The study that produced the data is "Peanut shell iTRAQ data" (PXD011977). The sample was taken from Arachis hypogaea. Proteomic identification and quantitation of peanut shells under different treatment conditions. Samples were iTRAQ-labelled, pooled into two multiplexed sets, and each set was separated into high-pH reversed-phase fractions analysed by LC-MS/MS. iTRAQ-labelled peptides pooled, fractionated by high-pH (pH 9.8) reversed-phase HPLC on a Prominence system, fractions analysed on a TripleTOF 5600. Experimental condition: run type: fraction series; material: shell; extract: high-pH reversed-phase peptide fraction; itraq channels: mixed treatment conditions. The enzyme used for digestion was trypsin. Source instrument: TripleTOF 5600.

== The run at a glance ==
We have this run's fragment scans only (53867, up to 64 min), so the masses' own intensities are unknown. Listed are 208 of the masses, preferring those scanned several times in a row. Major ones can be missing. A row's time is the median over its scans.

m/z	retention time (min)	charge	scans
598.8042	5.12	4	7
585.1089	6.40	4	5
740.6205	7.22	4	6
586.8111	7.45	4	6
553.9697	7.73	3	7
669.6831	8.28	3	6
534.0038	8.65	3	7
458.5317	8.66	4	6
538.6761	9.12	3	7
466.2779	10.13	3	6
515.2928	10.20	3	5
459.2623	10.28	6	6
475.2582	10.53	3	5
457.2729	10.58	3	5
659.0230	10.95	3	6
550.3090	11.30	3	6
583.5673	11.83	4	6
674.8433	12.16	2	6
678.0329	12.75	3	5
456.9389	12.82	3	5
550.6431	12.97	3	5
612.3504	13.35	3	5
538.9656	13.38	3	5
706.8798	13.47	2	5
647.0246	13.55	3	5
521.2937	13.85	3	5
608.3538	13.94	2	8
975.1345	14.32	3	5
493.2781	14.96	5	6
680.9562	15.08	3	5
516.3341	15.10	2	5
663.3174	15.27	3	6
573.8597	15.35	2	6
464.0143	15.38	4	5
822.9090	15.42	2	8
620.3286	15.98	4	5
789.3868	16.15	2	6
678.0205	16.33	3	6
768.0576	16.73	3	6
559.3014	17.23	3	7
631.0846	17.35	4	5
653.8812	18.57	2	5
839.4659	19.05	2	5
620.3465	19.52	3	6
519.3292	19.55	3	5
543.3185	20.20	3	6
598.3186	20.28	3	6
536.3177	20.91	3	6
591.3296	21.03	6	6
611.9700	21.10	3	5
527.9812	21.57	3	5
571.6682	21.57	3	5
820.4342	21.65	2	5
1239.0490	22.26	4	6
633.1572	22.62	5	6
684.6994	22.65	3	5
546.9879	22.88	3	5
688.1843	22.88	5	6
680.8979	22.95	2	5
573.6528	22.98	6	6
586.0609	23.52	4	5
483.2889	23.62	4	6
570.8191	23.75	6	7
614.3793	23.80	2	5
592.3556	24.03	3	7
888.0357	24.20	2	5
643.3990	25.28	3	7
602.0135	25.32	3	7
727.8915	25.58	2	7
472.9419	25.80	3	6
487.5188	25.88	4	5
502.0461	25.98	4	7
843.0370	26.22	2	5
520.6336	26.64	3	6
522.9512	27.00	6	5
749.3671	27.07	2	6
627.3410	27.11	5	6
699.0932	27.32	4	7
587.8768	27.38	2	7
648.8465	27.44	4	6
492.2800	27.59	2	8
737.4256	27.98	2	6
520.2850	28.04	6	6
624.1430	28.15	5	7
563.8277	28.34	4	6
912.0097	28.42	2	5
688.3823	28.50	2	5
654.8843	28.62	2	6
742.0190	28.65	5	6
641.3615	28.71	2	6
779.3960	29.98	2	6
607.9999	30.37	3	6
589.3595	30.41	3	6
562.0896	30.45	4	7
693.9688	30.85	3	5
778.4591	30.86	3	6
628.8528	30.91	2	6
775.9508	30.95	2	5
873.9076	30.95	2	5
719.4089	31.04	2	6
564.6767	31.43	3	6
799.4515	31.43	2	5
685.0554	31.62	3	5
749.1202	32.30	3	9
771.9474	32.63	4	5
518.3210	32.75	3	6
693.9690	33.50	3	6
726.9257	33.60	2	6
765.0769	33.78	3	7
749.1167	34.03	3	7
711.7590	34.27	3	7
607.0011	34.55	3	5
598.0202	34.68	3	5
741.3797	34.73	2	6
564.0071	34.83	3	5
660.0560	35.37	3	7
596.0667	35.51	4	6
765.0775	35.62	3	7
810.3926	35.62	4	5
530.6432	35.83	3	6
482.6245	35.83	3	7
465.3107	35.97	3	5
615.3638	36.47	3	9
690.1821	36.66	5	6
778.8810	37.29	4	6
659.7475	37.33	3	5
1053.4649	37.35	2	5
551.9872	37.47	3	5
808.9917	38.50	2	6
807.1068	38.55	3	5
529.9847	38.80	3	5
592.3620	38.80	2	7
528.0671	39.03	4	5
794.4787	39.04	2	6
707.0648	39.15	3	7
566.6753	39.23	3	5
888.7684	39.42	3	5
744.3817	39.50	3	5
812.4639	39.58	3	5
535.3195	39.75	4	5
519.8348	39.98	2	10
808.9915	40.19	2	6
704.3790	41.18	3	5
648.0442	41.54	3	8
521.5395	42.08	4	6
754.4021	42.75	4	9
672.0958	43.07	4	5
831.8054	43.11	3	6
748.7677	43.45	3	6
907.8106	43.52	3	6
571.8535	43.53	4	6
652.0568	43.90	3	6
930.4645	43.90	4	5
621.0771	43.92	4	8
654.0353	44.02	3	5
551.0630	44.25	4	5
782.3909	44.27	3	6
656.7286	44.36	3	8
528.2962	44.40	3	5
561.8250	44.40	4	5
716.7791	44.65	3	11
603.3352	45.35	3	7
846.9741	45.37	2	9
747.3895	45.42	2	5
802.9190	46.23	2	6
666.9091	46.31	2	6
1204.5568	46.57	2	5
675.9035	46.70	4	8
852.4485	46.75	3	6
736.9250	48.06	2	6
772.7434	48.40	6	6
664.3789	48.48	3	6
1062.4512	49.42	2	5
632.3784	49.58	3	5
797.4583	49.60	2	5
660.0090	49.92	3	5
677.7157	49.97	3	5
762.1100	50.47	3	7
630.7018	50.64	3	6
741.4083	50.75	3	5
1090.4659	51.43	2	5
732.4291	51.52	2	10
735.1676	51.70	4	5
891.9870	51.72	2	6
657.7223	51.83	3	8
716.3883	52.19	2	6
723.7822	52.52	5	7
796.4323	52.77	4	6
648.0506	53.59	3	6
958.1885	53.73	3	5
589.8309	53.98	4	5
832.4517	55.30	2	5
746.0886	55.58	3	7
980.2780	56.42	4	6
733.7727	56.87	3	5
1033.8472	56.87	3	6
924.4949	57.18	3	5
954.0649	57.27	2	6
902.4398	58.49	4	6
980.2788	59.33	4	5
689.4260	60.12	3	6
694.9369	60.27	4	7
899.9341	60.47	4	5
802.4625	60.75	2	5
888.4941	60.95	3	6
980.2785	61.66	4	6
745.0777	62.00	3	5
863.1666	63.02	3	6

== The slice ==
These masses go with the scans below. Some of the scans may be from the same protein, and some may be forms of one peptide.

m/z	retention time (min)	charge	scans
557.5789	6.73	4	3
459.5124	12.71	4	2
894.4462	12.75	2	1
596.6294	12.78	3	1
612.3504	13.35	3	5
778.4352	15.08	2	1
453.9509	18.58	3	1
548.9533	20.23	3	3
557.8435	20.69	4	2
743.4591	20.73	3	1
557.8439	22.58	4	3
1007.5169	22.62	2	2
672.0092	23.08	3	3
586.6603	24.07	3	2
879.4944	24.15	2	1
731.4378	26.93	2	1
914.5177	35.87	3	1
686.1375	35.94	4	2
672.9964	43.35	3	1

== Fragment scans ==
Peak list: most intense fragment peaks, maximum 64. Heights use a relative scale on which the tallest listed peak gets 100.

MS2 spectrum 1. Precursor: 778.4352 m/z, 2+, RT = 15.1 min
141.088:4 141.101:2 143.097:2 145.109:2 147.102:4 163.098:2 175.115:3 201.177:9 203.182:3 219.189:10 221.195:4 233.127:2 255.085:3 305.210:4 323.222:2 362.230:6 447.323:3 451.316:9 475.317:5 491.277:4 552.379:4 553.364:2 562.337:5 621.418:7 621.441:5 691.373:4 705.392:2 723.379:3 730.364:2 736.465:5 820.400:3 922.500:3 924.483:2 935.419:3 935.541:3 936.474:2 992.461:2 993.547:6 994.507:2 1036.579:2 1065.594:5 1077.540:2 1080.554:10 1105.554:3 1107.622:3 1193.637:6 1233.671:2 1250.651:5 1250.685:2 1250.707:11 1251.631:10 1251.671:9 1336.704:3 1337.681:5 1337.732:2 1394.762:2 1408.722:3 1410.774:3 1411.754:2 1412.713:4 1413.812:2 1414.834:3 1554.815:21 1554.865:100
Proposed peptide: [iTRAQ8plex]-WAEEN[Deamidated]GIK[iTRAQ8plex] (confidence 85%) or none of these (confidence 15%)
From: Long-chain-fatty-acid--CoA ligase (Ahy_A05g024709, A0A445D6G5)
Ion assignments:
451.316	y1
562.337	b2
621.418	y3
691.373	b3
736.465	y4
820.400	b4
992.461	b6
1065.594	y7
1105.554	b7

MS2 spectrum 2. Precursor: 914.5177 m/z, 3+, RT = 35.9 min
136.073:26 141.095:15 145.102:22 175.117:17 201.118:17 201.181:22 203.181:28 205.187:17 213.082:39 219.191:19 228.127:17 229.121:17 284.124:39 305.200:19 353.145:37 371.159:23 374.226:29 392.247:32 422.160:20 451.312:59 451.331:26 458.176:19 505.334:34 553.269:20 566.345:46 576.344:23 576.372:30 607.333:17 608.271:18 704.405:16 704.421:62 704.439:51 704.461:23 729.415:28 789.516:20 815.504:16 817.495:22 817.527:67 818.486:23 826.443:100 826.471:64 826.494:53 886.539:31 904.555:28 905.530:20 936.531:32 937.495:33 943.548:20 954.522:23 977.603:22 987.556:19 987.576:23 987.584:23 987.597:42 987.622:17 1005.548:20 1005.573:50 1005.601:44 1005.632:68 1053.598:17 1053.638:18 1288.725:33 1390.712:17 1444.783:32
Proposed peptide: [iTRAQ8plex]-SIAQISTPDASSLLVQPYDK[iTRAQ8plex] (confidence 99%)
From: Ribosome-recycling factor, chloroplastic (RRF, T2BAV2)
Ion assignments:
136.073	Imm-Y
284.124	internal-PDA
371.159	internal-PDAS
392.247	b1
451.312	y1
505.334	b2
566.345	y2
576.372	b3
704.421	b4
729.415	y3
789.516	a5
817.495	b5
826.471	y4
886.539	b6-H2O
904.555	b6
936.531	y5-H2O
937.495	y5-NH3
954.522	y5
977.603	a7
987.576	b7-H2O
1005.601	b7
1053.598	y6
1288.725	b10
1444.783	b12-H2O

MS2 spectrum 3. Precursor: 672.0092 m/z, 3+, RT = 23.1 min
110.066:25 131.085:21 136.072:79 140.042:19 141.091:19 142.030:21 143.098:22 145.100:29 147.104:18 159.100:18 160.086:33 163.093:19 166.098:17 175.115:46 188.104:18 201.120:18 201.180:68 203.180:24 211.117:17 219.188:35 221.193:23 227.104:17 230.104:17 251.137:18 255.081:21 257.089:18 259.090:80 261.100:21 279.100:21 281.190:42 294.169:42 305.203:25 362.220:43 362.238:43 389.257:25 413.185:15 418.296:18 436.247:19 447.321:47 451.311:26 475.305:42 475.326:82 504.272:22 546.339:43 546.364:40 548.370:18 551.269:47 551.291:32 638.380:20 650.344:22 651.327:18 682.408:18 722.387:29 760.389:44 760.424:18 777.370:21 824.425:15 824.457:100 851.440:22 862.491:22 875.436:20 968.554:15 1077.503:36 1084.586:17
Proposed peptide: [iTRAQ8plex]-GLAYDISDDQQDITR (confidence 99%)
From: Ribulose bisphosphate carboxylase/oxygenase activase, chloroplastic (Ahy_B07g087748, A0A444YCV9)
Ion assignments:
362.238	b1
389.257	y3
475.326	b2
546.364	b3
824.457	b5
875.436	y7
1077.503	y9

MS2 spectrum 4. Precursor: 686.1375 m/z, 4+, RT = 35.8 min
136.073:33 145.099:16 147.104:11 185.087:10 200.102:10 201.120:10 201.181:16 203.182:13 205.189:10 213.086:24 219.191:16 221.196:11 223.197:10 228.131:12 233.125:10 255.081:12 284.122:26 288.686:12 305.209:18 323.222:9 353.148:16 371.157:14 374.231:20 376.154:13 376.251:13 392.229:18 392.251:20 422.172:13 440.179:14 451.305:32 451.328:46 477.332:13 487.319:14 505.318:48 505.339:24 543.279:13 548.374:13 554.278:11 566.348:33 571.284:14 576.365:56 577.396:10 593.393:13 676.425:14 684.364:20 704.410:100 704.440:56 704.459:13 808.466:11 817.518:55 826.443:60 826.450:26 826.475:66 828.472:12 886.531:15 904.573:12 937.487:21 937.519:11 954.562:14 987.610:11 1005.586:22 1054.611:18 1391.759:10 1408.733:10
The same neutral mass as scan 2, at another charge and at about the same time. Shared peaks include that scan's b1, b2, b3, b7 and y2.
Proposed peptide: [iTRAQ8plex]-SIAQISTPDASSLLVQPYDK[iTRAQ8plex] (confidence 90%)
From: Ribosome-recycling factor, chloroplastic (RRF, T2BAV2)
Ion assignments:
136.073	Imm-Y
371.157	internal-PDAS
376.154	internal-PYD
392.251	b1
477.332	a2
487.319	b2-H2O
505.339	b2
548.374	a3
566.348	y2
576.365	b3
808.466	y4-H2O
817.518	b5
826.450	y4
886.531	b6-H2O
937.487	y5-NH3
1005.586	b7

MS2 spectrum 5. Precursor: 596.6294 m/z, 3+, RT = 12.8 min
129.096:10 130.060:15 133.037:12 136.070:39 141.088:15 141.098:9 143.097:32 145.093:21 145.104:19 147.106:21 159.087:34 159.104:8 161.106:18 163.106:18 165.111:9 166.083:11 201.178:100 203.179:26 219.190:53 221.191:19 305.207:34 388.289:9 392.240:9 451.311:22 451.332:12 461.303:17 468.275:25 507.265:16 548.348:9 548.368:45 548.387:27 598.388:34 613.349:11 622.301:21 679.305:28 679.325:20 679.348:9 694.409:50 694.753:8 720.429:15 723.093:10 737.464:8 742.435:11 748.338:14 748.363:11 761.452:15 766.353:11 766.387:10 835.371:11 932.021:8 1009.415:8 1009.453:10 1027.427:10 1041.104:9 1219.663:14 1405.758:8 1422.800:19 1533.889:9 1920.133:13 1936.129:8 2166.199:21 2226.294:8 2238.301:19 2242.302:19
Proposed peptide: [iTRAQ8plex]-SDDGSC[Carbamidomethyl]TYK[iTRAQ8plex]F (confidence 90%)
From: a variant or close relative of Ribulose bisphosphate carboxylase/oxygenase activase, chloroplastic (Ahy_B07g087748, A0A444YCV9)
Ion assignments:
166.083	y1
392.240	b1
507.265	b2
598.388	y2
622.301	b3
679.325	b4
748.338	b5-H2O
761.452	y3
766.353	b5
1009.415	b7-H2O
1027.427	b7

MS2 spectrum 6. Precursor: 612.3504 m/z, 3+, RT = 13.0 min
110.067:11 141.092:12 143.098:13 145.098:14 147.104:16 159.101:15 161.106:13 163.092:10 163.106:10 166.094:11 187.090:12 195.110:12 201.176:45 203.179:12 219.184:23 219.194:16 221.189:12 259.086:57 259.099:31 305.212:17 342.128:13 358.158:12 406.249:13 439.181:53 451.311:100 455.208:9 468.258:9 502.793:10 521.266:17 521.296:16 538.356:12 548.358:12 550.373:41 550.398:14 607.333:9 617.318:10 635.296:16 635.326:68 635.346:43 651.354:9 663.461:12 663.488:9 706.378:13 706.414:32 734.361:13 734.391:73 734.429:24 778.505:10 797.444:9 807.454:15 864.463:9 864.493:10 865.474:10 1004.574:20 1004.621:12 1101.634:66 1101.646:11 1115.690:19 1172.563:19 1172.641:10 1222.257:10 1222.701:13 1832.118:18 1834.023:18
Proposed peptide: [iTRAQ8plex]-TDNVPPEDIVK[iTRAQ8plex] (confidence 99%)
From: Ribulose bisphosphate carboxylase/oxygenase activase, chloroplastic (Ahy_B07g087748, A0A444YCV9)
Ion assignments:
305.212	whole tag
342.128	internal-PED
358.158	internal-EDI
406.249	b1
439.181	internal-PPED
451.311	y1
455.208	internal-PEDI
502.793	y6++
521.296	b2
550.373	y2
607.333	a3
617.318	b3-H2O
635.326	b3
663.461	y3
706.378	y10-H2O++
734.391	b4
778.505	y4
1004.574	y6
1101.646	y7
1172.563	b8

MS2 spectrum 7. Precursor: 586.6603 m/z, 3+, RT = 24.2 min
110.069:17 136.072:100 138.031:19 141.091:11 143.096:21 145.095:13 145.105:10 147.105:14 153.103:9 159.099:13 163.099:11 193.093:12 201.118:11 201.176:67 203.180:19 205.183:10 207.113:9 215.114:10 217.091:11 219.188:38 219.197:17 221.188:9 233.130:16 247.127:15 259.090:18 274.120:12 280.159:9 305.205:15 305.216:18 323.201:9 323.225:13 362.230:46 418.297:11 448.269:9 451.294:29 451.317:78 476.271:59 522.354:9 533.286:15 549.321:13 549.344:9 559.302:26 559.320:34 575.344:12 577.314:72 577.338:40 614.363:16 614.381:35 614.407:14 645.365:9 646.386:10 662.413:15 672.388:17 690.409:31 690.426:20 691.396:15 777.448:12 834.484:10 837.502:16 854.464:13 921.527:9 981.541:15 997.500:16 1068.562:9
Proposed peptide: [iTRAQ8plex]-GNTLFSGYYK[iTRAQ8plex] (confidence 99%)
From: Long-chain-fatty-acid--CoA ligase (Ahy_A05g024709, A0A445D6G5)
Ion assignments:
362.230	b1
451.317	y1
476.271	b2
549.321	a3
559.320	b3-H2O
577.314	b3
614.381	y2
662.413	a4
672.388	b4-H2O
690.409	b4
777.448	y3
981.541	b7
1068.562	y6

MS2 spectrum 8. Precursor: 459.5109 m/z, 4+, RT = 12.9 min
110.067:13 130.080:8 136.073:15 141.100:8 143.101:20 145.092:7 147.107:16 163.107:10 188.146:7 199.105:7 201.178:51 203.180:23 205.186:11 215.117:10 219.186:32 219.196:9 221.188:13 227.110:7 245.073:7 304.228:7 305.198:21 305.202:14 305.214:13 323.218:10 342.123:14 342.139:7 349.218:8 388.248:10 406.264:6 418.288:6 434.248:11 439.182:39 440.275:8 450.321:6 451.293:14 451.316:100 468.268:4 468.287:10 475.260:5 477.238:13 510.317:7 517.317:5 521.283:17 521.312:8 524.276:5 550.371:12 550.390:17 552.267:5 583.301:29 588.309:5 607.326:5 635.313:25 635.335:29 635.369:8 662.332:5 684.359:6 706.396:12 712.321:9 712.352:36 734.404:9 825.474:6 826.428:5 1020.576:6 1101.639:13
The same neutral mass as scan 6, in a different charge state and at about the same time. The peaks in common include that scan's b3, b4 and y1.
Proposed peptide: [iTRAQ8plex]-TDNVPPEDIVK[iTRAQ8plex] (confidence 99%)
From: Ribulose bisphosphate carboxylase/oxygenase activase, chloroplastic (Ahy_B07g087748, A0A444YCV9)
Ion assignments:
305.214	whole tag
406.264	b1
439.182	internal-PPED
451.316	y1
550.390	y2
552.267	internal-PPEDI
635.335	b3
706.396	y10-H2O++
734.404	b4

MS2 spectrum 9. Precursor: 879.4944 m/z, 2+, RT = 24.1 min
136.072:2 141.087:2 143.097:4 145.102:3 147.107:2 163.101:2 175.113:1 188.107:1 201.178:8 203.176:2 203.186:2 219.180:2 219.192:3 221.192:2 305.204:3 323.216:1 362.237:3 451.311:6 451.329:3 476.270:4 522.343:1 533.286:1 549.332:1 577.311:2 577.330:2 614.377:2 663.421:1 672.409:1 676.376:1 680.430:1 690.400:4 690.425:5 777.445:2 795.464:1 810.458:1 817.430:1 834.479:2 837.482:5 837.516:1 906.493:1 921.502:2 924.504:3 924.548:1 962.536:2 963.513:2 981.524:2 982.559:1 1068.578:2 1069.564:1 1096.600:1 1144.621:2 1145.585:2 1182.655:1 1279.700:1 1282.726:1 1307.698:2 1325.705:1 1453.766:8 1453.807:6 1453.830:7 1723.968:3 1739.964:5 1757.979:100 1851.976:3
The same neutral mass as scan 7, in a different charge state and at about the same time. Recurring here: that scan's b1, b2, b4, b7, y1, y2, y3 and y6.
Proposed peptide: [iTRAQ8plex]-GNTLFSGYYK[iTRAQ8plex] (confidence 99%)
From: Long-chain-fatty-acid--CoA ligase (Ahy_A05g024709, A0A445D6G5)
Ion assignments:
362.237	b1
451.311	y1
476.270	b2
549.332	a3
577.330	b3
614.377	y2
672.409	b4-H2O
690.400	b4
777.445	y3
817.430	y4-NH3
834.479	y4
837.482	b5
906.493	b6-H2O
921.502	y5
924.504	b6
963.513	b7-H2O
981.524	b7
1068.578	y6
1757.979	precursor

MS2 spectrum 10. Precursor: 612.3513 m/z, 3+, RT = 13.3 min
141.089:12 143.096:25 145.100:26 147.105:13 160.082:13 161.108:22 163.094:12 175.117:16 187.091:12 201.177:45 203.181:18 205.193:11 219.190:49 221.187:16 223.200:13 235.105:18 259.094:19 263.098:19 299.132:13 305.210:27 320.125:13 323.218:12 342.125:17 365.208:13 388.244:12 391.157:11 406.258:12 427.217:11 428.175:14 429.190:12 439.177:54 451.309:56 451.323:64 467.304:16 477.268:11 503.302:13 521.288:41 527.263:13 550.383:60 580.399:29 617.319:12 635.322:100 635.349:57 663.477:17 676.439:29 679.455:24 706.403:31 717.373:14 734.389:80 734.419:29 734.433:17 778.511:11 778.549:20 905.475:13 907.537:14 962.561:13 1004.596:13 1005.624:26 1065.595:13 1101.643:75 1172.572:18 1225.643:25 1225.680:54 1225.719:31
The same precursor as scan 6 and at about the same time. The peaks in common include scan 6's b3, b4, b8, y2, y3, y4, y6 and y7.
Proposed peptide: [iTRAQ8plex]-TDNVPPEDIVK[iTRAQ8plex] (confidence 99%)
From: Ribulose bisphosphate carboxylase/oxygenase activase, chloroplastic (Ahy_B07g087748, A0A444YCV9)
Ion assignments:
305.210	whole tag
406.258	b1
451.323	y1
477.268	y10+++
521.288	b2
550.383	y2
617.319	b3-H2O
635.322	b3
663.477	y3
706.403	y10-H2O++
717.373	b4-NH3
734.389	b4
778.511	y4
907.537	y5
1004.596	y6
1101.643	y7
1172.572	b8

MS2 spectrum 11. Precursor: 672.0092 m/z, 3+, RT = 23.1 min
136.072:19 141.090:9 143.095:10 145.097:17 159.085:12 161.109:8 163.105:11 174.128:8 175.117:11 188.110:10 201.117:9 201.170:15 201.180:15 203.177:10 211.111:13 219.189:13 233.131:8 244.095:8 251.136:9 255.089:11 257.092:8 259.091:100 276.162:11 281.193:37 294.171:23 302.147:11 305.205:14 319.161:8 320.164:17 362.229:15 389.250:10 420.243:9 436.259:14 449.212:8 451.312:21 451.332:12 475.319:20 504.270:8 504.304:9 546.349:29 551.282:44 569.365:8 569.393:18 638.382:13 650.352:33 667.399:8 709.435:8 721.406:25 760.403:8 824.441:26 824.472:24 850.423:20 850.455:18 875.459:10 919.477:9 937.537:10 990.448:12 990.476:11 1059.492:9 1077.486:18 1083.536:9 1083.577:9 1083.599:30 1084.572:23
Same precursor as scan 3 and at about the same time. Shared peaks include scan 3's b1, b2, b5, y3 and y9.
Proposed peptide: [iTRAQ8plex]-GLAYDISDDQQDITR (confidence 99%)
From: Ribulose bisphosphate carboxylase/oxygenase activase, chloroplastic (Ahy_B07g087748, A0A444YCV9)
Ion assignments:
175.117	y1
276.162	y2
362.229	b1
389.250	y3
475.319	b2
504.270	y4
546.349	b3
760.403	y6
824.441	b5
937.537	b6
990.448	y8
1077.486	y9

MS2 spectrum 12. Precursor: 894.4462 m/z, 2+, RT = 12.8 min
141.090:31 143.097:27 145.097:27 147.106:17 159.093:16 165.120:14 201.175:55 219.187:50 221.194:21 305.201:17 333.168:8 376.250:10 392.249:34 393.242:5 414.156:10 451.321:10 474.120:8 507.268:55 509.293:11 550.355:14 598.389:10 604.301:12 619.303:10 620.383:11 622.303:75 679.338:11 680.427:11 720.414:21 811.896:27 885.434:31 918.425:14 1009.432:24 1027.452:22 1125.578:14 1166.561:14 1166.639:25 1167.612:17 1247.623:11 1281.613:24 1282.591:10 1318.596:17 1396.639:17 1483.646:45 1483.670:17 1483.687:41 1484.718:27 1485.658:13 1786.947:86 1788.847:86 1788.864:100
The same neutral mass as scan 5, at another charge and at about the same time. Recurring here: that scan's b1, b2, b3 and y2.
Proposed peptide: [iTRAQ8plex]-SDDGSC[Carbamidomethyl]TYK[iTRAQ8plex]F (confidence 98%)
From: a variant or close relative of Ribulose bisphosphate carboxylase/oxygenase activase, chloroplastic (Ahy_B07g087748, A0A444YCV9)
Ion assignments:
392.249	b1
507.268	b2
598.389	y2
622.303	b3
811.896	b9++
885.434	precursor-H2O++
1009.432	b7-H2O
1166.561	y7
1281.613	y8
1396.639	y9

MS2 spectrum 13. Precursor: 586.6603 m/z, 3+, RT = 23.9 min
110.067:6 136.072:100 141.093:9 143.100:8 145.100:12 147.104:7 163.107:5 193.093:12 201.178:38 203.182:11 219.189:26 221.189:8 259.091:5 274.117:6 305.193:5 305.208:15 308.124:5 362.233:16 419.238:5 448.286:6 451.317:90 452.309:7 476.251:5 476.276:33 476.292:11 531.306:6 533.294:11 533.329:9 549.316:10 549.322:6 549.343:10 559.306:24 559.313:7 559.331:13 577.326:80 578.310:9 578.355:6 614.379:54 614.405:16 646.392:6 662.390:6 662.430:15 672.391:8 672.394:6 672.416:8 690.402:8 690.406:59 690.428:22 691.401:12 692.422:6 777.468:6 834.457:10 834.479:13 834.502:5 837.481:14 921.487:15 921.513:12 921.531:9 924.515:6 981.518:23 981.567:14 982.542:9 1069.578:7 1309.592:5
Same precursor as scan 7 and at about the same time. Shared peaks include that scan's b1, b2, b3, b4, b7, y1 and y2.
Proposed peptide: [iTRAQ8plex]-GNTLFSGYYK[iTRAQ8plex] (confidence 99%)
From: Long-chain-fatty-acid--CoA ligase (Ahy_A05g024709, A0A445D6G5)
Ion assignments:
308.124	internal-SGY
362.233	b1
448.286	a2
451.317	y1
476.251	internal-NTLF
476.276	b2
549.322	a3
559.313	b3-H2O
577.326	b3
614.379	y2
672.394	b4-H2O
690.406	b4
834.457	y4
837.481	b5
921.487	y5
924.515	b6
981.518	b7

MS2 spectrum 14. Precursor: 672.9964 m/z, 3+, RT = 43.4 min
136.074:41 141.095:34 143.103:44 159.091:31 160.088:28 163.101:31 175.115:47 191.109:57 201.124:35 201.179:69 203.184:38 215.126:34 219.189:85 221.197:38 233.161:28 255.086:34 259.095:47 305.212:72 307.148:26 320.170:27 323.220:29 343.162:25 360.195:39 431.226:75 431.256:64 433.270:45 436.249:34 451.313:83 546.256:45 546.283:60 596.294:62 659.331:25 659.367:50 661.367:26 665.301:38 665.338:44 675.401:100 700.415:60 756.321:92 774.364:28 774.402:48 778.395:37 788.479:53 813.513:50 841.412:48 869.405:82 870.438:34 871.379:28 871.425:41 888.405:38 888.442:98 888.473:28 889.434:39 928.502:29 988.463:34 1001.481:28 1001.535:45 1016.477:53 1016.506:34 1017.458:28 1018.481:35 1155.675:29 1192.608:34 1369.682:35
Proposed peptide: [iTRAQ8plex]-MC[Carbamidomethyl]C[Carbamidomethyl]LFINDLDAGAGR (confidence 99%)
From: Ribulose bisphosphate carboxylase/oxygenase activase, chloroplastic (Ahy_B07g087748, A0A444YCV9)
Ion assignments:
175.115	y1
305.212	whole tag
360.195	y4
431.226	y5
436.249	b1
546.256	y6
659.331	y7
756.321	b3
774.364	y8
869.405	b4
871.379	y9-NH3
888.405	y9
988.463	a5
1001.481	y10
1016.477	b5

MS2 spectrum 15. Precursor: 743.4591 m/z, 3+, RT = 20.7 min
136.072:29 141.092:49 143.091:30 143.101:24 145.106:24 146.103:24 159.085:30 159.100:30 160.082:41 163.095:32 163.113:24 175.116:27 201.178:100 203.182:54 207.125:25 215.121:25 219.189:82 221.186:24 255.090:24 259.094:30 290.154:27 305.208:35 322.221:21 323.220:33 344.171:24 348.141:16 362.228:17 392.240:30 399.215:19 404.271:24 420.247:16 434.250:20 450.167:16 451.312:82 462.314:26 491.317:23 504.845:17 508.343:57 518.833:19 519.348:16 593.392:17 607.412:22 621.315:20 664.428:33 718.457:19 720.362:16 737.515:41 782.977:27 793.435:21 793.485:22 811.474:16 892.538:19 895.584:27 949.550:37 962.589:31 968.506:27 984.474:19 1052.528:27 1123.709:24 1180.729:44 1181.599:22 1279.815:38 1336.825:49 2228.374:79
Proposed peptide: [iTRAQ8plex]-K[iTRAQ8plex]WISGVGVEGVGK[iTRAQ8plex] (confidence 99%)
From: a variant or close relative of Ribulose bisphosphate carboxylase/oxygenase activase, chloroplastic (Ahy_B07g087748, A0A444YCV9)
Ion assignments:
451.312	y1
491.317	y2-NH3
508.343	y2
518.833	b3++
607.412	y3
664.428	y4
718.457	b8++
737.515	b1
782.977	b9++
793.485	y5
811.474	b10++
892.538	y6
895.584	a2
949.550	y7
1123.709	b4
1180.729	b5
1279.815	b6
1336.825	b7

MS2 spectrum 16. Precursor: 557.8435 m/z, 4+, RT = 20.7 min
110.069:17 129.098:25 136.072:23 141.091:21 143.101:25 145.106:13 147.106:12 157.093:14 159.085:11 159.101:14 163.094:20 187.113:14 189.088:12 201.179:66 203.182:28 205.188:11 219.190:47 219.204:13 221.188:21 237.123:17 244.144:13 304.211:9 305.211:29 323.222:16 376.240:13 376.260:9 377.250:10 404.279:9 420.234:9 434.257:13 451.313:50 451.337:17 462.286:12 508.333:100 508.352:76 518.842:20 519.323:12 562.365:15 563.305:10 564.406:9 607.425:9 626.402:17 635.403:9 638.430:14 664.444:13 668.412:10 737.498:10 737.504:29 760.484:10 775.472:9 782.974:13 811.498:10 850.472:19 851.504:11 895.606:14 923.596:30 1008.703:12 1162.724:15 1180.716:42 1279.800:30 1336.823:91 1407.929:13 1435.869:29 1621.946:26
The same neutral mass as scan 15, at another charge and at about the same time. Shared peaks include scan 15's b1, b3++, b5, b6, b7, b9++, y1 and y2.
Proposed peptide: [iTRAQ8plex]-K[iTRAQ8plex]WISGVGVEGVGK[iTRAQ8plex] (confidence 99%)
From: a variant or close relative of Ribulose bisphosphate carboxylase/oxygenase activase, chloroplastic (Ahy_B07g087748, A0A444YCV9)
Ion assignments:
304.211	y3++
305.211	whole tag
451.313	y1
508.333	y2
518.842	b3++
562.365	b4++
737.504	b1
775.472	y5-H2O
782.974	b9++
895.606	a2
923.596	b2
1162.724	b5-H2O
1180.716	b5
1279.800	b6
1336.823	b7
1435.869	b8
1621.946	b10

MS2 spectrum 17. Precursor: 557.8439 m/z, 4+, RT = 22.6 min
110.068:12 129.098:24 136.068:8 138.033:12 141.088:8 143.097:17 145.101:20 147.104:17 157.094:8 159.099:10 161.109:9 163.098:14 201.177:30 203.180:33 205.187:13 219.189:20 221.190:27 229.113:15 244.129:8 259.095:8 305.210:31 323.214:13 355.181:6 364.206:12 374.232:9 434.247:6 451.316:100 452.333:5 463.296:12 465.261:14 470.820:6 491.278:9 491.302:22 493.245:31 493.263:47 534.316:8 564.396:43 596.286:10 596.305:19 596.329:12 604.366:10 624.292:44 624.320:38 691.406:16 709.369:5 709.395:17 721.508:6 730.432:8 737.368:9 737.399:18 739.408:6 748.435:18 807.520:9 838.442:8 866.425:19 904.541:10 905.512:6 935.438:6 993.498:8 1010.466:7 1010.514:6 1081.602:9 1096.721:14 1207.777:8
Proposed peptide: [iTRAQ8plex]-WISGVGVEGVGK[iTRAQ8plex]K[iTRAQ8plex] (confidence 99%)
From: a variant or close relative of Ribulose bisphosphate carboxylase/oxygenase activase, chloroplastic (Ahy_B07g087748, A0A444YCV9)
Ion assignments:
305.210	whole tag
451.316	y1
463.296	a1
470.820	y3++
604.366	b2
691.406	b3
748.435	b4
1096.721	y5

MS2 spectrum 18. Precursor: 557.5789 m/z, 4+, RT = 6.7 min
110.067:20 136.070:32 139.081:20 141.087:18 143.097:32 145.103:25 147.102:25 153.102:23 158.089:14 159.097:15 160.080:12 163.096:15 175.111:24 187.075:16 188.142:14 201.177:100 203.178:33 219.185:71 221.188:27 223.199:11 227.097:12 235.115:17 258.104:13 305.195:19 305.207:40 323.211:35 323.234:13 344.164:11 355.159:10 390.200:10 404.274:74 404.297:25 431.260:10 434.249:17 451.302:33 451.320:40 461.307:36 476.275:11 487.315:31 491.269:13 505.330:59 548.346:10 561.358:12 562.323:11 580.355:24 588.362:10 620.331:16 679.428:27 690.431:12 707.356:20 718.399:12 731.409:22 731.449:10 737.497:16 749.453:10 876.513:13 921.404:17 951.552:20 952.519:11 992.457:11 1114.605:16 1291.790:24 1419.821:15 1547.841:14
Proposed peptide: [iTRAQ8plex]-VTPEQK[iTRAQ8plex]QEVEK[iTRAQ8plex] (confidence 90%)
From: Long-chain-fatty-acid--CoA ligase (Ahy_A05g024709, A0A445D6G5)
Ion assignments:
355.159	internal-PEQ
404.274	b1
451.320	y1
487.315	b2-H2O
505.330	b2
580.355	y2
679.428	y3
1291.790	b6
1419.821	b7

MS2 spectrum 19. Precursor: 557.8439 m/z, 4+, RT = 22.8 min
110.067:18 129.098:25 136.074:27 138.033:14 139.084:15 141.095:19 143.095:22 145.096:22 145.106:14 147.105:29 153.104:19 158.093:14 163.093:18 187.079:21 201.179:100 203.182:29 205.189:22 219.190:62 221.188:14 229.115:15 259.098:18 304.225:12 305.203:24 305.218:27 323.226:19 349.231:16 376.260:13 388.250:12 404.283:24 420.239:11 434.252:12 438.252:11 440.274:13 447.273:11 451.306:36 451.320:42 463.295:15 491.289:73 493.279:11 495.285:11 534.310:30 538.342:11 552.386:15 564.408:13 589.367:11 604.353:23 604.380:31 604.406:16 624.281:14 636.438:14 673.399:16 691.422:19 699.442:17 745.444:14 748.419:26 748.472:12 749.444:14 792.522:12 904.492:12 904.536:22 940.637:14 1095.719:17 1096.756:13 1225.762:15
The same precursor as scan 17 and at about the same time. The peaks in common include scan 17's b2, b3, b4 and y1.
Proposed peptide: [iTRAQ8plex]-WISGVGVEGVGK[iTRAQ8plex]K[iTRAQ8plex] (confidence 99%)
From: a variant or close relative of Ribulose bisphosphate carboxylase/oxygenase activase, chloroplastic (Ahy_B07g087748, A0A444YCV9)
Ion assignments:
451.320	y1
463.295	a1
491.289	b1
604.380	b2
673.399	b3-H2O
691.422	b3
748.419	b4
904.536	b6
940.637	y3
1225.762	y6

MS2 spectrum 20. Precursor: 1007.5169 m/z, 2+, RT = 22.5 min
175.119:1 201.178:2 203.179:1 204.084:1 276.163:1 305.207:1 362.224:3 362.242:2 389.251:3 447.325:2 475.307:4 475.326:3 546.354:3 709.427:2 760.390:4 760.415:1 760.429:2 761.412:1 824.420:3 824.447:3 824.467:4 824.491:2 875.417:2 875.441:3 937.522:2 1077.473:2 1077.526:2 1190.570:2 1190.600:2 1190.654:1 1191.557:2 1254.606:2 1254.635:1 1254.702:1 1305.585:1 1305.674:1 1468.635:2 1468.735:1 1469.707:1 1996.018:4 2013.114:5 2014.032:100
Same neutral mass as scan 3, in a different charge state. Recurring here: scan 3's b2, b3, b5, y3 and y7.
Proposed peptide: [iTRAQ8plex]-GLAYDISDDQQDITR (confidence 99%)
From: Ribulose bisphosphate carboxylase/oxygenase activase, chloroplastic (Ahy_B07g087748, A0A444YCV9)
Ion assignments:
175.119	y1
276.163	y2
389.251	y3
447.325	a2
475.326	b2
546.354	b3
709.427	b4
760.390	y6
824.447	b5
875.417	y7
937.522	b6
1077.473	y9
1190.570	y10
1254.606	b9
1305.585	y11
1468.635	y12

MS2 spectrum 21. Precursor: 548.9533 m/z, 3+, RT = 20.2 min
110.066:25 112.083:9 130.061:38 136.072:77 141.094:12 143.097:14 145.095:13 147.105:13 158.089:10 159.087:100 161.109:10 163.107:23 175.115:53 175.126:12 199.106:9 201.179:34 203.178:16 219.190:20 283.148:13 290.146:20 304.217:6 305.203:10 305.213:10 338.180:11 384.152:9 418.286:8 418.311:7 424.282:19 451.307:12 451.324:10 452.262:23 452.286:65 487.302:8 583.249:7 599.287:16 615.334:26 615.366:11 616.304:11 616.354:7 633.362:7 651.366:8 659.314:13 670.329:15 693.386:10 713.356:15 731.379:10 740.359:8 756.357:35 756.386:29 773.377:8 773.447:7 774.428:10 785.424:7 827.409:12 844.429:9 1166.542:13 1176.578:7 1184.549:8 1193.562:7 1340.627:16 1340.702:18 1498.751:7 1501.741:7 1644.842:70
Proposed peptide: [iTRAQ8plex]-FYWAPTREDR (confidence 99%)
From: Ribulose bisphosphate carboxylase/oxygenase activase, chloroplastic (Ahy_B07g087748, A0A444YCV9)
Ion assignments:
290.146	y2
305.213	whole tag
424.282	a1
452.286	b1
615.334	b2
659.314	y5-NH3
756.357	y6-NH3
773.377	y6
827.409	y7-NH3
844.429	y7
1193.562	y9
1644.842	precursor

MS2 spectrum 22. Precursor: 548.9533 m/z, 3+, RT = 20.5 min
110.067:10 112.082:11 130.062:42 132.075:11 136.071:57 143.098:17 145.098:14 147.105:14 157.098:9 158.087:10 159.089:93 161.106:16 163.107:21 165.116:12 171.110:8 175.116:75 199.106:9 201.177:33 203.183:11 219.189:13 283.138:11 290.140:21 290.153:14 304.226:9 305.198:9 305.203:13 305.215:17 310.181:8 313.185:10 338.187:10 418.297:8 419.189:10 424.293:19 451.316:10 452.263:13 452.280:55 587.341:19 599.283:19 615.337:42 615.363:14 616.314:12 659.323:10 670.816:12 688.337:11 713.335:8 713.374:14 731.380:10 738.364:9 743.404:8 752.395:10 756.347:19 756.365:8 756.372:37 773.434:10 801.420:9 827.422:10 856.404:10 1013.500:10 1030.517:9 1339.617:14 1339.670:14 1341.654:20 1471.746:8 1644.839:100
Proposed peptide: [iTRAQ8plex]-FYWAPTREDR (confidence 98%)
From: Ribulose bisphosphate carboxylase/oxygenase activase, chloroplastic (Ahy_B07g087748, A0A444YCV9)
Ion assignments:
159.089	Imm-W
175.116	y1
419.189	y3
424.293	a1
452.280	b1
587.341	a2
615.337	b2
659.323	y5-NH3
756.365	y6-NH3
773.434	a3
801.420	b3
1030.517	y8
1644.839	precursor

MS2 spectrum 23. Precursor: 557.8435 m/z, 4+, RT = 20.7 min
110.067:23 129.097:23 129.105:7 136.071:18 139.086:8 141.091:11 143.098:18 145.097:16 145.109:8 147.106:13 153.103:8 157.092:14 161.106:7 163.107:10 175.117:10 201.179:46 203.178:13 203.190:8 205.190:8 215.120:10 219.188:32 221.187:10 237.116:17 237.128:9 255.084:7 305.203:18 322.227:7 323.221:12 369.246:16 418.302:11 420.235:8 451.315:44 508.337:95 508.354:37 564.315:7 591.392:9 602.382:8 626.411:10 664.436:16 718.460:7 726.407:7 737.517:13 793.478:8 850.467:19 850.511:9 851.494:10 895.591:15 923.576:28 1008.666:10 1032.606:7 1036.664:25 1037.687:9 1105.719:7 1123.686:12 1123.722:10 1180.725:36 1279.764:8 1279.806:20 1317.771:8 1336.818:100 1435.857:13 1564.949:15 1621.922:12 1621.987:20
Same precursor as scan 16 and at about the same time. Shared peaks include scan 16's b1, b2, b5, b6, b7, b10, y1 and y2.
Proposed peptide: [iTRAQ8plex]-K[iTRAQ8plex]WISGVGVEGVGK[iTRAQ8plex] (confidence 99%)
From: a variant or close relative of Ribulose bisphosphate carboxylase/oxygenase activase, chloroplastic (Ahy_B07g087748, A0A444YCV9)
Ion assignments:
451.315	y1
508.337	y2
664.436	y4
718.460	b8++
737.517	b1
793.478	y5
895.591	a2
923.576	b2
1008.666	a3
1036.664	b3
1105.719	b4-H2O
1123.722	b4
1180.725	b5
1279.806	b6
1336.818	b7
1564.949	b9
1621.922	b10

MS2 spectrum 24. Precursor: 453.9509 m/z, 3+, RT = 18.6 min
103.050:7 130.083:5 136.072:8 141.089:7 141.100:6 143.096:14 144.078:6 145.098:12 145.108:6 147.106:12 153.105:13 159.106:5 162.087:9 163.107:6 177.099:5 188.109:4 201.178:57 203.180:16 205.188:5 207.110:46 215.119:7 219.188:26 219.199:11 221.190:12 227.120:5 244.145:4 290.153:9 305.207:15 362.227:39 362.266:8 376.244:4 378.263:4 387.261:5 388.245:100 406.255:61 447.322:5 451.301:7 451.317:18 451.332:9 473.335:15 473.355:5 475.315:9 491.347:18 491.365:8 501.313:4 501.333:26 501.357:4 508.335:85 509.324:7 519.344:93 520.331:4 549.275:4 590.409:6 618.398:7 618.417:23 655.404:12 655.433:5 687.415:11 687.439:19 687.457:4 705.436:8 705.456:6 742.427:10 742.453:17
Proposed peptide: [iTRAQ8plex]-TLVSFGK[iTRAQ8plex] (confidence 99%)
From: Long-chain-fatty-acid--CoA ligase (Ahy_A05g024709, A0A445D6G5)
Ion assignments:
378.263	a1
406.255	b1
451.317	y1
491.347	a2
501.333	b2-H2O
508.335	y2
519.344	b2
590.409	a3
618.417	b3
655.404	y3
687.439	b4-H2O
705.436	b4
742.427	y4

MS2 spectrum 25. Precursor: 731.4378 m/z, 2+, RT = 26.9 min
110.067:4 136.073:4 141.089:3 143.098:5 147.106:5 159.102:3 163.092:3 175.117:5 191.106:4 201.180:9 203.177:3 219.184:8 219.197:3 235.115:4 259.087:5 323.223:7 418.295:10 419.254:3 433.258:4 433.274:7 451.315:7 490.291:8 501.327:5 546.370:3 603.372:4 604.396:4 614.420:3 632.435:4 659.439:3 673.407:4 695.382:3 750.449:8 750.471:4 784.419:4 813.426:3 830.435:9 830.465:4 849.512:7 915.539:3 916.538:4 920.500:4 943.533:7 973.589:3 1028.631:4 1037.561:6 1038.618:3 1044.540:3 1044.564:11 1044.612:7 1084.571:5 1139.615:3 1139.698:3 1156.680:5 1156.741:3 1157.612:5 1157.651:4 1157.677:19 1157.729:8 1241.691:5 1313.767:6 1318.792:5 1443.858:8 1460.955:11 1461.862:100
Proposed peptide: [iTRAQ8plex]-LTLPQLTSER (confidence 90%)
From: Ribosome-recycling factor, chloroplastic (RRF, T2BAV2)
Ion assignments:
175.117	y1
418.295	b1
501.327	b2-H2O
614.420	b3-H2O
632.435	b3
813.426	y7-NH3
830.435	y7
943.533	y8
1044.564	y9
1461.862	precursor

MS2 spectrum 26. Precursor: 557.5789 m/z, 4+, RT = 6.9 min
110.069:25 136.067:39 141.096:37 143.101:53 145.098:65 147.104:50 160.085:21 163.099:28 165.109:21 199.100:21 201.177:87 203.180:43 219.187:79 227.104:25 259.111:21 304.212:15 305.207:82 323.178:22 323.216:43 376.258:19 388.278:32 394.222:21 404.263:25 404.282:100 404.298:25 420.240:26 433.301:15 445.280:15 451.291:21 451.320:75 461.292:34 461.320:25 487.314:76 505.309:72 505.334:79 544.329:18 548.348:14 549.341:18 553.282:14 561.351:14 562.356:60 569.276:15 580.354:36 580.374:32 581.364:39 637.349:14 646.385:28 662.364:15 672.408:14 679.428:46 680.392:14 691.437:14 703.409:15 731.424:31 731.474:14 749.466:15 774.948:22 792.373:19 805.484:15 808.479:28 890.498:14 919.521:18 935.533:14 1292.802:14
The same precursor as scan 18 and at about the same time. The peaks in common include that scan's b1, b2, y1, y2 and y3.
Proposed peptide: [iTRAQ8plex]-VTPEQK[iTRAQ8plex]QEVEK[iTRAQ8plex] (confidence 98%)
From: Long-chain-fatty-acid--CoA ligase (Ahy_A05g024709, A0A445D6G5)
Ion assignments:
404.282	b1
451.320	y1
487.314	b2-H2O
505.334	b2
562.356	y2-H2O
580.354	y2
646.385	b6++
679.428	y3
731.424	b4
774.948	b8++
808.479	y4
919.521	y5-NH3

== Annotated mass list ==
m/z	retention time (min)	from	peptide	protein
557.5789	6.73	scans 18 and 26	[iTRAQ8plex]-VTPEQK[iTRAQ8plex]QEVEK[iTRAQ8plex]	Long-chain-fatty-acid--CoA ligase (A0A445D6G5)
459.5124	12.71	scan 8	[iTRAQ8plex]-TDNVPPEDIVK[iTRAQ8plex]	Ribulose bisphosphate carboxylase/oxygenase activase, chloroplastic (A0A444YCV9)
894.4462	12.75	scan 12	[iTRAQ8plex]-SDDGSC[Carbamidomethyl]TYK[iTRAQ8plex]F	a variant or close relative of Ribulose bisphosphate carboxylase/oxygenase activase, chloroplastic (A0A444YCV9)
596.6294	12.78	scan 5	[iTRAQ8plex]-SDDGSC[Carbamidomethyl]TYK[iTRAQ8plex]F	a variant or close relative of Ribulose bisphosphate carboxylase/oxygenase activase, chloroplastic (A0A444YCV9)
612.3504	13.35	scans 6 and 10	[iTRAQ8plex]-TDNVPPEDIVK[iTRAQ8plex]	Ribulose bisphosphate carboxylase/oxygenase activase, chloroplastic (A0A444YCV9)
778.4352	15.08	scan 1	[iTRAQ8plex]-WAEEN[Deamidated]GIK[iTRAQ8plex]	Long-chain-fatty-acid--CoA ligase (A0A445D6G5)
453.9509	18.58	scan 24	[iTRAQ8plex]-TLVSFGK[iTRAQ8plex]	Long-chain-fatty-acid--CoA ligase (A0A445D6G5)
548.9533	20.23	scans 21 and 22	[iTRAQ8plex]-FYWAPTREDR	Ribulose bisphosphate carboxylase/oxygenase activase, chloroplastic (A0A444YCV9)
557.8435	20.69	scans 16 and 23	[iTRAQ8plex]-K[iTRAQ8plex]WISGVGVEGVGK[iTRAQ8plex]	a variant or close relative of Ribulose bisphosphate carboxylase/oxygenase activase, chloroplastic (A0A444YCV9)
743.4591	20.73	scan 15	[iTRAQ8plex]-K[iTRAQ8plex]WISGVGVEGVGK[iTRAQ8plex]	a variant or close relative of Ribulose bisphosphate carboxylase/oxygenase activase, chloroplastic (A0A444YCV9)
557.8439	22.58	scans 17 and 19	[iTRAQ8plex]-WISGVGVEGVGK[iTRAQ8plex]K[iTRAQ8plex]	a variant or close relative of Ribulose bisphosphate carboxylase/oxygenase activase, chloroplastic (A0A444YCV9)
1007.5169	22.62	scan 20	[iTRAQ8plex]-GLAYDISDDQQDITR	Ribulose bisphosphate carboxylase/oxygenase activase, chloroplastic (A0A444YCV9)
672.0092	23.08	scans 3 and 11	[iTRAQ8plex]-GLAYDISDDQQDITR	Ribulose bisphosphate carboxylase/oxygenase activase, chloroplastic (A0A444YCV9)
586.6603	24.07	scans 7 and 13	[iTRAQ8plex]-GNTLFSGYYK[iTRAQ8plex]	Long-chain-fatty-acid--CoA ligase (A0A445D6G5)
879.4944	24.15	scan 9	[iTRAQ8plex]-GNTLFSGYYK[iTRAQ8plex]	Long-chain-fatty-acid--CoA ligase (A0A445D6G5)
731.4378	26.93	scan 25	[iTRAQ8plex]-LTLPQLTSER	RRF
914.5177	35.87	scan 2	[iTRAQ8plex]-SIAQISTPDASSLLVQPYDK[iTRAQ8plex]	RRF
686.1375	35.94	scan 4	[iTRAQ8plex]-SIAQISTPDASSLLVQPYDK[iTRAQ8plex]	RRF
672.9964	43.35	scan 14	[iTRAQ8plex]-MC[Carbamidomethyl]C[Carbamidomethyl]LFINDLDAGAGR	Ribulose bisphosphate carboxylase/oxygenase activase, chloroplastic (A0A444YCV9)

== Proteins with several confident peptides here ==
- Scans 1, 7, 9, 13, 18, 24 and 26: 4 peptides of Long-chain-fatty-acid--CoA ligase (Ahy_A05g024709, A0A445D6G5). These scans cover residues 189-206, 486-495 and 584-591 of its 674 residues.
- Scans 2, 4 and 25: 2 peptides of Ribosome-recycling factor, chloroplastic (RRF, T2BAV2). These scans cover residues 146-165 and 193-202 of its 278 residues.
- Scans 3, 5, 6, 8, 10, 11, 12, 14, 15, 16, 17, 19, 20, 21, 22 and 23: 7 peptides of Ribulose bisphosphate carboxylase/oxygenase activase, chloroplastic (Ahy_B07g087748, A0A444YCV9) or of its close relatives.